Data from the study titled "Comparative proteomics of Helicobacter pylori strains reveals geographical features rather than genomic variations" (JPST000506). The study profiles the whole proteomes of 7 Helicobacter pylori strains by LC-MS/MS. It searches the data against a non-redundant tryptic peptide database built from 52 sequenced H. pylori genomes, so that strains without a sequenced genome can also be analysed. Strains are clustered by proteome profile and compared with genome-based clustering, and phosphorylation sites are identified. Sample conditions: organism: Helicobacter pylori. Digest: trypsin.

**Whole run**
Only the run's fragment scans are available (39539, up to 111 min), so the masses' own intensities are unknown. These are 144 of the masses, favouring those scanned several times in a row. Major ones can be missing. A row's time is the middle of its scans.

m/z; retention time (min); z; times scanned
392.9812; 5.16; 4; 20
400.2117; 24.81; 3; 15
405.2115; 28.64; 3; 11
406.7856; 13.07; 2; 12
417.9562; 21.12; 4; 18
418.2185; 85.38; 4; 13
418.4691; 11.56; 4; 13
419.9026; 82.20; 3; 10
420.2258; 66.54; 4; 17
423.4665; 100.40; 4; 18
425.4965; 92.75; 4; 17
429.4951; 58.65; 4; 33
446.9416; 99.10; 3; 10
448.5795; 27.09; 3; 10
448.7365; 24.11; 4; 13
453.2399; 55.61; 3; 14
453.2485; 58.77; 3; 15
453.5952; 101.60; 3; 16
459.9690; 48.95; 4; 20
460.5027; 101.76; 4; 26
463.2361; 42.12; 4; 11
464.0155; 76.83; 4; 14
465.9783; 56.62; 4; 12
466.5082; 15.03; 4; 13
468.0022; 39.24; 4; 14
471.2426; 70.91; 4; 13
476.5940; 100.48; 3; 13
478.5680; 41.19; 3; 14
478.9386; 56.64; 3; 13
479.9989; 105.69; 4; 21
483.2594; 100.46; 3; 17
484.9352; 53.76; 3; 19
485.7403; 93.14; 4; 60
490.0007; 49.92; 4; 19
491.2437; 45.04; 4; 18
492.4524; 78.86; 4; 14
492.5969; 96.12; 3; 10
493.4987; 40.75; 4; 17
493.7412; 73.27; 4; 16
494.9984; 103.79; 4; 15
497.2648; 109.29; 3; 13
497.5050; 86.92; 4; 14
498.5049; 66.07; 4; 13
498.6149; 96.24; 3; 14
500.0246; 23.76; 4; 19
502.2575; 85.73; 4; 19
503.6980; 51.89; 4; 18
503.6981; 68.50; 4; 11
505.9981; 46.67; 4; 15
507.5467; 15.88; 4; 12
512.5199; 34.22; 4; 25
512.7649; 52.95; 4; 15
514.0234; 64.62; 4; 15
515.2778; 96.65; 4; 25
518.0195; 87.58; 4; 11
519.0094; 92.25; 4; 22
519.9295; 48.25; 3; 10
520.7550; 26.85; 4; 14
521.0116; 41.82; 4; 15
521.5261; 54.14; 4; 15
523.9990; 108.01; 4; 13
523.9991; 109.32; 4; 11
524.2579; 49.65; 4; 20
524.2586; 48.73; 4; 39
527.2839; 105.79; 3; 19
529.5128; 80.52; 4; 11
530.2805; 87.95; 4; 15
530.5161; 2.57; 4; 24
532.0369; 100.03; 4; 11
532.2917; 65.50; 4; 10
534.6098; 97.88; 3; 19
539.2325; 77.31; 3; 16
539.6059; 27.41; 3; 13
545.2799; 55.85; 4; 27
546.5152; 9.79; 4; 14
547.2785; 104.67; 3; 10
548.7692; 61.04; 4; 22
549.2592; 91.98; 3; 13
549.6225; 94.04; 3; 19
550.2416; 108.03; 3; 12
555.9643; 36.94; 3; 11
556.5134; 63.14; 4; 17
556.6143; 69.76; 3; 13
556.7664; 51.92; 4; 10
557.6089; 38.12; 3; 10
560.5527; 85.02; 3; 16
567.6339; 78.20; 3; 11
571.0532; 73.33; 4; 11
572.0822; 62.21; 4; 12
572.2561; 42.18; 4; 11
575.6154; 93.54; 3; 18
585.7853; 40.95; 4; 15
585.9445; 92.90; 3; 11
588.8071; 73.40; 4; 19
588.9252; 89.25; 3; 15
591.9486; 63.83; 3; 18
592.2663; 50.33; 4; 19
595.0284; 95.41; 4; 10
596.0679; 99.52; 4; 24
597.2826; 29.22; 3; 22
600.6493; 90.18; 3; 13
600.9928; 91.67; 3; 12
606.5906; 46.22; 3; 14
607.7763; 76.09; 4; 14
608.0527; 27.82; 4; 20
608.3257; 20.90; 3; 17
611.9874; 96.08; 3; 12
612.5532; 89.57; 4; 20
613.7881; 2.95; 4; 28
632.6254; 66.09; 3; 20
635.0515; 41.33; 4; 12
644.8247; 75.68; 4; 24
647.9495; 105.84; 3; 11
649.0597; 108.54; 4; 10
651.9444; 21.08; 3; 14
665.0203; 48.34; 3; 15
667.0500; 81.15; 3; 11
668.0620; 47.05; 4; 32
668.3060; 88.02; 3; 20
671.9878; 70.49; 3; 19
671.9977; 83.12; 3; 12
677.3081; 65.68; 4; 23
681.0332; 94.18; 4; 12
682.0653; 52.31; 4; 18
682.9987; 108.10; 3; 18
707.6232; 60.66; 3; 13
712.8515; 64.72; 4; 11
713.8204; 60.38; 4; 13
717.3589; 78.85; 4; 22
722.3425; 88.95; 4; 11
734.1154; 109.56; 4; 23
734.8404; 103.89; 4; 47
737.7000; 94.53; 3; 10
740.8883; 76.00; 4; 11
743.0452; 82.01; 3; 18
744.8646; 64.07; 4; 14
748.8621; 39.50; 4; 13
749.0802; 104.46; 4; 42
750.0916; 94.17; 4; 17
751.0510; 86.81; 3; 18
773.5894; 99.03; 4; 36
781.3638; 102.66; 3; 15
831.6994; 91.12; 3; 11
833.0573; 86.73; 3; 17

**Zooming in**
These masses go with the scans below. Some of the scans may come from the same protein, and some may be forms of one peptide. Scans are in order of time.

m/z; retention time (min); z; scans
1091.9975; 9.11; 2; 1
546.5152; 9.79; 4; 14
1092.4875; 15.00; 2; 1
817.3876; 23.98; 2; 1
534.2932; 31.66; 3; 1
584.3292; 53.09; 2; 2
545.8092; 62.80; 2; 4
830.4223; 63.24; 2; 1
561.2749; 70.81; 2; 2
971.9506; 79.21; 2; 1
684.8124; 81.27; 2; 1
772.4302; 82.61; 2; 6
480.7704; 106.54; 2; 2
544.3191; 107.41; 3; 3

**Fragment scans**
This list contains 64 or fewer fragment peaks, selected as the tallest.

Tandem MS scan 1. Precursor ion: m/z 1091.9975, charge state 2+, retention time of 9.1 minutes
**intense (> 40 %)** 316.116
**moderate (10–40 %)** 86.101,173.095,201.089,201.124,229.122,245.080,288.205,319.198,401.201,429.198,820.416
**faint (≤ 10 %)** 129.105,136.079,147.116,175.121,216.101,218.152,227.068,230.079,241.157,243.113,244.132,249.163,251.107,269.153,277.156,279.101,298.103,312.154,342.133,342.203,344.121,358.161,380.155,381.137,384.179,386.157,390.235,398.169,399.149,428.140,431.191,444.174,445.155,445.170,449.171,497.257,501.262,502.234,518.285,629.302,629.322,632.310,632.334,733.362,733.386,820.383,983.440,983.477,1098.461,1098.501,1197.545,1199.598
Proposed sequence: AEDLITNNDVDYSTNQATAK (99%)
Fragment assignments: 147.116 y1 | 218.152 y2 | 319.198 y3 | 390.235 y4 | 518.285 y5 | 632.334 y6 | 733.386 y7 | 820.416 y8 | 983.477 y9 | 1098.501 y10 | 1197.545 y11 | 201.089 b2 | 316.116 b3 | 429.198 b4 | 129.105 y1-H2O | 201.124 y2-NH3 | 501.262 y5-NH3 | 983.440 y18-NH3(2+) | 298.103 b3-H2O | 173.095 a2 | 401.201 a4 | 216.101 internal TN | 227.068 internal ED-H2O | 229.122 internal DL | 230.079 internal ND | 243.113 internal NQ | 244.132 internal ATA | 245.080 internal ED | 251.107 internal YS | 279.101 internal DY | 342.203 internal DLI | 344.121 internal NND | 358.161 internal EDL | 431.191 internal STNQ | 444.174 internal NDVD | 445.170 internal TNND

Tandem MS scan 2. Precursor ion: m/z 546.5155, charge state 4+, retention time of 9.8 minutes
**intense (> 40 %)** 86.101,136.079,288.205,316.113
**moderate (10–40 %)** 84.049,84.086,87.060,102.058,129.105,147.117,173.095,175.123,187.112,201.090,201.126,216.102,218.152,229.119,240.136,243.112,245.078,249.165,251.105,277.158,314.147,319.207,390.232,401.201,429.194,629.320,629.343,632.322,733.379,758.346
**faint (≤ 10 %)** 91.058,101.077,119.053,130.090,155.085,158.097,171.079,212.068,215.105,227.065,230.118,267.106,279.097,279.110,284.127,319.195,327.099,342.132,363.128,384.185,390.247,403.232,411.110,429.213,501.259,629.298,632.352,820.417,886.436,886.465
The same neutral mass as scan 1, at another charge. Recurring here: scan 1's b4, y1, y2, y3, y4, y6, y7 and y8.
Proposed sequence: AEDLITNNDVDYSTNQATAK (99%)
Fragment assignments: 147.117 y1 | 218.152 y2 | 319.195 y3 | 390.232 y4 | 632.322 y6 | 733.379 y7 | 820.417 y8 | 201.090 b2 | 316.113 b3 | 429.194 b4 | 129.105 y1-H2O | 130.090 y1-NH3 | 201.126 y2-NH3 | 187.112 y4-NH3(2+) | 501.259 y5-NH3 | 173.095 a2 | 401.201 a4 | 314.147 internal NQA

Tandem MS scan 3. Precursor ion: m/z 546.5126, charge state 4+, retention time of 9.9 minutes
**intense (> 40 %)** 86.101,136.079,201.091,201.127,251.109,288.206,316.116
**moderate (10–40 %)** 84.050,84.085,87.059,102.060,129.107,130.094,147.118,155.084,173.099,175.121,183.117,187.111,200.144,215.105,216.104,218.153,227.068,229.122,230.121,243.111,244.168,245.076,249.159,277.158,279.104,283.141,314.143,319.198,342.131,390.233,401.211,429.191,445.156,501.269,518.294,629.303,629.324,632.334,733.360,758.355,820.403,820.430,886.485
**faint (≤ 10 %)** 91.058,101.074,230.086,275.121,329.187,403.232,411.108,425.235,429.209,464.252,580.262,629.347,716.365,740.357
Same precursor as scan 2 and at about the same time. Shared peaks include scan 2's b3, b4, y1, y2, y3, y4, y6 and y8.
Proposed sequence: AEDLITNNDVDYSTNQATAK (99%)
Fragment assignments: 147.118 y1 | 218.153 y2 | 319.198 y3 | 390.233 y4 | 518.294 y5 | 632.334 y6 | 733.360 y7 | 820.403 y8 | 201.091 b2 | 316.116 b3 | 429.191 b4 | 200.144 y2-H2O | 201.127 y2-NH3 | 187.111 y4-NH3(2+) | 501.269 y5-NH3 | 716.365 y7-NH3 | 740.357 b7-NH3 | 173.099 a2 | 314.143 internal NQA | 329.187 internal ITN | 101.074 imm(Q)

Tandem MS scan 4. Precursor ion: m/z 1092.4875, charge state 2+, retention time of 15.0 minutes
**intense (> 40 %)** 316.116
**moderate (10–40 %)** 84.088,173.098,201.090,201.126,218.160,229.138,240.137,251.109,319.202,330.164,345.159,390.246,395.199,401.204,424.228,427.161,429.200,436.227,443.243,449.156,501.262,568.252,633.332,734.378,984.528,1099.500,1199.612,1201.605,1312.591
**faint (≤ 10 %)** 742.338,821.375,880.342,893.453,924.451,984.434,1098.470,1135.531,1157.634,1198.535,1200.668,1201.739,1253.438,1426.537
Compared with scan 2, the neutral mass is about 0.93 Da heavier. Shared peaks include scan 2's b2, b3, b4 and y3.
Proposed sequence: AEDLITNNDVDYSTN[Deamidated]QATAK (55%); AEDLITNNDVDYSTNQ[Deamidated]ATAK (40%)
Localization is not certain.
Fragment assignments under the best match: 218.160 y2 | 319.202 y3 | 390.246 y4 | 633.332 y6 | 734.378 y7 | 1099.500 y10 | 1198.535 y11 | 201.090 b2 | 316.116 b3 | 429.200 b4 | 201.126 y2-NH3 | 501.262 y5-NH3 | 173.098 a2 | 401.204 a4 | 251.109 internal YS

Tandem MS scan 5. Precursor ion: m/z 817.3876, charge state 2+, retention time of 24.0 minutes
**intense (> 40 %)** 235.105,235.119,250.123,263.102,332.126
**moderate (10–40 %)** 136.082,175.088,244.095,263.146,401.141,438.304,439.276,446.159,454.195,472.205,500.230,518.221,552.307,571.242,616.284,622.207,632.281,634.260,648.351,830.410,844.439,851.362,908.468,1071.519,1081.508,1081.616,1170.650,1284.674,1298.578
Proposed sequence: DFSNVYLNENYKK (99%)
Fragment assignments: 552.307 y4 | 908.468 y7 | 1071.519 y8 | 1170.650 y9 | 1284.674 y10 | 263.102 b2 | 332.126 b3-H2O | 446.159 b4-H2O | 235.105 a2

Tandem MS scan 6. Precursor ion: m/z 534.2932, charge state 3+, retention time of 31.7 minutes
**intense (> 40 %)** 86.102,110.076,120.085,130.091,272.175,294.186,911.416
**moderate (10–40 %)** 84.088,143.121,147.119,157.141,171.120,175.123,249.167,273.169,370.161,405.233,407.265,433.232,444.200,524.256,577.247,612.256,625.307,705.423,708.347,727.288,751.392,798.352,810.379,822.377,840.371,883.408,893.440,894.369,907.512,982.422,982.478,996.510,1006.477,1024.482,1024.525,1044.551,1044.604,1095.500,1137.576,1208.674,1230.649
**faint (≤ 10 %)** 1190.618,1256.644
Proposed sequence: VALSGEHTTNALLFK (99%)
Fragment assignments: 294.186 y2 | 407.265 y3 | 705.423 y6 | 907.512 y8 | 1044.604 y9 | 1230.649 y11 | 751.392 y14(2+) | 130.091 y1-NH3 | 143.121 a2

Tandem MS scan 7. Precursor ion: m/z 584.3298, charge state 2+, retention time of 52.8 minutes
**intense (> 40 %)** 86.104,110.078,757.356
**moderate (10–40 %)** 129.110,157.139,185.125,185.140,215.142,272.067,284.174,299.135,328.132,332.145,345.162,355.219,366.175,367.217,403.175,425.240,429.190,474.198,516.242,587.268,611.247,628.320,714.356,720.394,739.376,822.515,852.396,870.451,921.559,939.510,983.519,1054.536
Proposed sequence: LALLEC[Carbamidomethyl]IAHK (99%)
Fragment assignments: 284.174 y2 | 355.219 y3 | 628.320 y5 | 757.356 y6 | 870.451 y7 | 983.519 y8 | 1054.536 y9 | 185.125 b2 | 739.376 y6-H2O | 157.139 a2 | 474.198 internal EC[Carbamidomethyl]IA | 516.242 internal LLEC[Carbamidomethyl]

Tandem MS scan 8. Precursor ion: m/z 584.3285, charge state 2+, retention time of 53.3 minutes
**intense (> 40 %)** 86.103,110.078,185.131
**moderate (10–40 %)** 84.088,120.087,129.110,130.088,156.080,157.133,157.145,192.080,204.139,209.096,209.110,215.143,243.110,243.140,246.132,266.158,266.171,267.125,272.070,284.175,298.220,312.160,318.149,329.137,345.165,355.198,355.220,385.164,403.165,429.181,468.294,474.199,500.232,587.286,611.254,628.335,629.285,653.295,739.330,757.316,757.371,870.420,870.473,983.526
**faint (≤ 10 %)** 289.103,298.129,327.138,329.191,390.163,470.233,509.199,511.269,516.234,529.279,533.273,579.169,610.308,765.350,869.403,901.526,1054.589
Same precursor as scan 7. Shared peaks include that scan's b2, y2, y5, y6 and y8.
Proposed sequence: LALLEC[Carbamidomethyl]IAHK (99%)
Fragment assignments: 284.175 y2 | 355.198 y3 | 468.294 y4 | 628.335 y5 | 757.371 y6 | 870.473 y7 | 983.526 y8 | 1054.589 y9 | 185.131 b2 | 298.220 b3 | 511.269 b9(2+) | 130.088 y1-NH3 | 739.330 y6-H2O | 157.133 a2 | 345.165 internal C[Carbamidomethyl]IA | 385.164 internal LEC[Carbamidomethyl]-H2O | 403.165 internal LEC[Carbamidomethyl]

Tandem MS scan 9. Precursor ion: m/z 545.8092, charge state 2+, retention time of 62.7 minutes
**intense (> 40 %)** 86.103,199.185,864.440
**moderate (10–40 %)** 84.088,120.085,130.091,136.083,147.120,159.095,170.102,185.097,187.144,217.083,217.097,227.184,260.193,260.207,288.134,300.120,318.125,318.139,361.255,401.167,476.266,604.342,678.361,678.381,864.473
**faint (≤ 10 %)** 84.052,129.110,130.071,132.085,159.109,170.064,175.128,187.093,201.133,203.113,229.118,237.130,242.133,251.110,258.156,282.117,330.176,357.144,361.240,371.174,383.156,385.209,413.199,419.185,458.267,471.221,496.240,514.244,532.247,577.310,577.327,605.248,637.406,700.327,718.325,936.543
Proposed sequence: LIWTTDTLK (99%)
Fragment assignments: 260.193 y2 | 361.240 y3 | 476.266 y4 | 577.327 y5 | 678.361 y6 | 864.440 y7 | 458.267 y4-H2O | 199.185 a2 | 300.120 internal TTD-H2O | 318.125 internal TTD

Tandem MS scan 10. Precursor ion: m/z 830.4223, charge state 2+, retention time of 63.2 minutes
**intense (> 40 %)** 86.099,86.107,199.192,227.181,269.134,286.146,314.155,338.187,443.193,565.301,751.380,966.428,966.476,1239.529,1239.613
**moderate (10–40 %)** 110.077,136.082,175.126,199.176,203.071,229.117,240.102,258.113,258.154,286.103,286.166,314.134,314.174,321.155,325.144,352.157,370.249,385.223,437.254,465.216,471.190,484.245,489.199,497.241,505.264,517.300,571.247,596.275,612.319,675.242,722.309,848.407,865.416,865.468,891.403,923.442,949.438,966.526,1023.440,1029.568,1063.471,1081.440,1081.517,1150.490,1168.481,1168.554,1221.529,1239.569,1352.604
Proposed sequence: unidentified

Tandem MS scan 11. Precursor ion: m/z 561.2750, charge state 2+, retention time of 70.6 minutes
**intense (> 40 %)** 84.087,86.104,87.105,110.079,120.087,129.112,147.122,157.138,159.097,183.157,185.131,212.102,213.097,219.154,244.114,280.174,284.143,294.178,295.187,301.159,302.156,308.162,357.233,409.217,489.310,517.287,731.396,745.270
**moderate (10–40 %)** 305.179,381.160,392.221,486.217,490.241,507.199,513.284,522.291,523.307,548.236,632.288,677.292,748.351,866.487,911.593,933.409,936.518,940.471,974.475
Proposed sequence: FGWVDC[Carbamidomethyl]PIK (90%)
Fragment assignments: 517.287 y4 | 632.288 y5 | 731.396 y6 | 974.475 y8 | 490.241 b4

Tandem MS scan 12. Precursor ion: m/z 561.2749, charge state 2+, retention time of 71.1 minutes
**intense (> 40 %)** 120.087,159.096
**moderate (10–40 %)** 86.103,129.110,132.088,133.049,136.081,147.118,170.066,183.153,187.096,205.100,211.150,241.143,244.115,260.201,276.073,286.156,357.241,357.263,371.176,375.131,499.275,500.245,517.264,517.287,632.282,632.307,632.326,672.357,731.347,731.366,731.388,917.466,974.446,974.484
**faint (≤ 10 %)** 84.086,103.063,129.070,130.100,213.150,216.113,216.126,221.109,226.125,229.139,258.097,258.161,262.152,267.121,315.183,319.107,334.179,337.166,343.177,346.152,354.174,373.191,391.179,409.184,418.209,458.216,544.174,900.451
Proposed sequence: FGWVDC[Carbamidomethyl]PIK (99%)
Fragment assignments: 147.118 y1 | 260.201 y2 | 357.241 y3 | 517.287 y4 | 632.307 y5 | 731.366 y6 | 917.466 y7 | 974.484 y8 | 205.100 b2 | 391.179 b3 | 499.275 y4-H2O | 500.245 y4-NH3 | 900.451 y7-NH3 | 187.096 b2-H2O | 120.087 a1 | 159.096 imm(W)

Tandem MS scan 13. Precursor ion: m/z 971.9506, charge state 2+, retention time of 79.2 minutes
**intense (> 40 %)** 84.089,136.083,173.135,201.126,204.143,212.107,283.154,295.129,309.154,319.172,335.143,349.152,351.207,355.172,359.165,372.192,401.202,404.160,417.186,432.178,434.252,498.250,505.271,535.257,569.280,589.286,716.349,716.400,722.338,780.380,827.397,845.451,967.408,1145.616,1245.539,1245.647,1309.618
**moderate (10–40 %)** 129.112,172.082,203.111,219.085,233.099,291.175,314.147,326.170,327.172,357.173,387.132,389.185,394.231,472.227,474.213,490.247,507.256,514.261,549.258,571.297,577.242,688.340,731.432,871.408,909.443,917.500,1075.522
Proposed sequence: SLGNYVGITEEPNAM[Oxidation]FGK (99%)
Fragment assignments: 351.207 y3 | 569.280 y5 | 780.380 y7 | 1309.618 y12 | 201.126 b2 | 372.192 b4 | 535.257 b5 | 434.252 y4-CH4SO | 1075.522 y10-CH4SO | 507.256 a5 | 335.143 internal GNY | 401.202 internal GITE | 577.242 internal PNAM[Oxidation]F

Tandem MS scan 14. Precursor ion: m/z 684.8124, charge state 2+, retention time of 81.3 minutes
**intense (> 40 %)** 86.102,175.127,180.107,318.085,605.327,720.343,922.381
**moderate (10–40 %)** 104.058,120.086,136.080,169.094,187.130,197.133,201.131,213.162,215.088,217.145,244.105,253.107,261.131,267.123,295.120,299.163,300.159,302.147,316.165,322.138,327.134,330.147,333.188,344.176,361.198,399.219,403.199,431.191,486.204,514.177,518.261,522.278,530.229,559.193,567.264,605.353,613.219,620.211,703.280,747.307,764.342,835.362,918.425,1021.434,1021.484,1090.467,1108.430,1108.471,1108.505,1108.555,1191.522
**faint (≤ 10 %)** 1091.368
Proposed sequence: IM[Oxidation]SVSDDLMWR (50%); LM[Oxidation]SVSDDLMWR (50%)
Leucine and isoleucine cannot be told apart here.
Fragment assignments under the best match: 361.198 y2 | 605.327 y4 | 720.343 y5 | 835.362 y6 | 922.381 y7 | 1021.484 y8 | 1108.505 y9 | 261.131 b2 | 764.342 b7 | 344.176 y2-NH3 | 1090.467 y9-H2O | 330.147 b3-H2O

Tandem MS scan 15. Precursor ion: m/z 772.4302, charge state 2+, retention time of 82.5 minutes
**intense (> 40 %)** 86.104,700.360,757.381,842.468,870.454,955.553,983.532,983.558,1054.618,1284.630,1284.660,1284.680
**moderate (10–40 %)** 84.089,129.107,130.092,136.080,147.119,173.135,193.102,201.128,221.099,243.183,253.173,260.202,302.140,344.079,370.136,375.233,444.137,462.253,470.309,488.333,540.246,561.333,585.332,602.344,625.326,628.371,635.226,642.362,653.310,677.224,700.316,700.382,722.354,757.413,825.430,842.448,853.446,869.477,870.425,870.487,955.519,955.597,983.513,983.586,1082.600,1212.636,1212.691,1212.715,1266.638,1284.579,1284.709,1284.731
Proposed sequence: SLLRDDGILVSDLK (50%); SILRDDGILVSDLK (50%)
Leucine and isoleucine cannot be told apart here.
Fragment assignments under the best match: 260.202 y2 | 375.233 y3 | 462.253 y4 | 561.333 y5 | 201.128 b2 | 470.309 b4 | 585.332 b5 | 700.360 b6 | 757.381 b7 | 870.454 b8 | 983.558 b9 | 1082.600 b10 | 1284.680 b12 | 1212.636 y11-H2O | 853.446 b8-NH3 | 1266.638 b12-H2O | 173.135 a2 | 842.468 a8 | 955.553 a9 | 1054.618 a10 | 302.140 internal VSD

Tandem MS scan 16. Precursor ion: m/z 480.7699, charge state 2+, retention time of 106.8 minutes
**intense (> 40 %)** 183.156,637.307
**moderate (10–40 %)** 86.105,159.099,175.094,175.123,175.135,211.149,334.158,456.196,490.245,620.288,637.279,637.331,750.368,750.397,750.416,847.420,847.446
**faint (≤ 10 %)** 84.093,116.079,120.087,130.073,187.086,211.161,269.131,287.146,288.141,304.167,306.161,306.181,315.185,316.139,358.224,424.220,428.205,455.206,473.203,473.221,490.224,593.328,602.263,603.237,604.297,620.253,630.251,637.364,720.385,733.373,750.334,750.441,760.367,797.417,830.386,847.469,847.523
Proposed sequence: IPIFWER (99%)
Fragment assignments: 175.123 y1 | 304.167 y2 | 490.245 y3 | 637.307 y4 | 750.397 y5 | 847.446 y6 | 424.220 y6(2+) | 211.149 b2 | 287.146 y2-NH3 | 473.221 y3-NH3 | 620.288 y4-NH3 | 733.373 y5-NH3 | 830.386 y6-NH3 | 183.156 a2 | 306.161 internal FW-CO | 334.158 internal FW

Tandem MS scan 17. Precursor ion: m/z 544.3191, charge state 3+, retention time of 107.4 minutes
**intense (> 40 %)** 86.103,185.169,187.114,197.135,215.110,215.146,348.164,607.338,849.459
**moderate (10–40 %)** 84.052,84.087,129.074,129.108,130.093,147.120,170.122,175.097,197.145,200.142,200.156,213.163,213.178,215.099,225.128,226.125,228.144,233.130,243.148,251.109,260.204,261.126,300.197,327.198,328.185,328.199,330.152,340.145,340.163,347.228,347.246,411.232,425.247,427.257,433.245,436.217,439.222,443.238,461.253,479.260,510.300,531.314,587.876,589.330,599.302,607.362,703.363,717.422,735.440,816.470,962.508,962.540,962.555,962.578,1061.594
Proposed sequence: EIDVIVLNKPYSIK (99%)
Fragment assignments: 260.204 y2 | 347.228 y3 | 510.300 y4 | 607.338 y5 | 735.440 y6 | 849.459 y7 | 425.247 y7(2+) | 962.578 y8 | 1061.594 y9 | 531.314 y9(2+) | 587.876 y10(2+) | 589.330 y5-H2O | 717.422 y6-H2O | 225.128 b2-H2O | 340.145 b3-H2O | 439.222 b4-H2O | 215.146 a2 | 327.198 internal VLN | 328.185 internal IDV | 427.257 internal DVIV

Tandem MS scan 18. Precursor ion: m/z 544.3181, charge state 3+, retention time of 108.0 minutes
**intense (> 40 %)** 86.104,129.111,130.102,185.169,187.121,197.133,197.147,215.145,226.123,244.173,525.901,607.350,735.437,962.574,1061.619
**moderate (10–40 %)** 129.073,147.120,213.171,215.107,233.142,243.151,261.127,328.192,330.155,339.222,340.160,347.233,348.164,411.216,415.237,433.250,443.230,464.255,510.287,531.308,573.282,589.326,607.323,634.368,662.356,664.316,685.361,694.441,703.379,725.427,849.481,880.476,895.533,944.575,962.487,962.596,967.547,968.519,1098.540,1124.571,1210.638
The same precursor as scan 17. Shared peaks include that scan's y3, y4, y5, y6, y8 and y9(2+).
Proposed sequence: EIDVIVLNKPYSIK (99%)
Fragment assignments: 347.233 y3 | 510.287 y4 | 607.350 y5 | 735.437 y6 | 849.481 y7 | 962.574 y8 | 1061.619 y9 | 531.308 y9(2+) | 589.326 y5-H2O | 944.575 y8-H2O | 340.160 b3-H2O | 634.368 b11-NH3(2+) | 215.145 a2 | 330.155 a3

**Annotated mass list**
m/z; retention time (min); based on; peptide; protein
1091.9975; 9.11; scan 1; AEDLITNNDVDYSTNQATAK; lpp20
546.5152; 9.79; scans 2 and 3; AEDLITNNDVDYSTNQATAK; lpp20
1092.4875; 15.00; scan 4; AEDLITNNDVDYSTN[Deamidated]QATAK (site uncertain); lpp20
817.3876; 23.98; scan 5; DFSNVYLNENYKK; Glycosyltransferase family 8 protein (A0A7K1P199)
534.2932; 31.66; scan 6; VALSGEHTTNALLFK; mqnD
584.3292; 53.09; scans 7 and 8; LALLEC[Carbamidomethyl]IAHK; Type II restriction endonuclease subunit R (A0A2A6SGT0)
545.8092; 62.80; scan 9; LIWTTDTLK; a variant or close relative of Type II restriction endonuclease subunit R (A0A2A6SGT0)
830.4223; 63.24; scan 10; unassigned; -
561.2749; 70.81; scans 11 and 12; FGWVDC[Carbamidomethyl]PIK; a variant or close relative of mqnD
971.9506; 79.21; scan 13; SLGNYVGITEEPNAM[Oxidation]FGK; tyrS
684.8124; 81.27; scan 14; IM[Oxidation]SVSDDLMWR (I or L uncertain); tyrS
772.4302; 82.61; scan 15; SLLRDDGILVSDLK (I or L uncertain); Uncharacterized protein (A0A7G1HNH2)
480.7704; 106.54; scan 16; IPIFWER; Type II restriction endonuclease subunit R (A0A2A6SGT0)
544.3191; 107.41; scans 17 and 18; EIDVIVLNKPYSIK; Type II restriction endonuclease subunit R (A0A2A6SGT0)

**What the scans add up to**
- Scans 6, 11 and 12: 2 peptides of 1,4-dihydroxy-6-naphtoate synthase (mqnD, A0ABD7CAJ2) or of its close relatives.
- Scans 7, 8, 9, 16, 17 and 18: 4 peptides of Type II restriction endonuclease subunit R (EGW01_07495, A0A2A6SGT0) or of its close relatives.
- Scans 13 and 14: 2 peptides of Tyrosine--tRNA ligase (tyrS, Q9ZL69). These scans cover residues 236-264 of its 402 residues.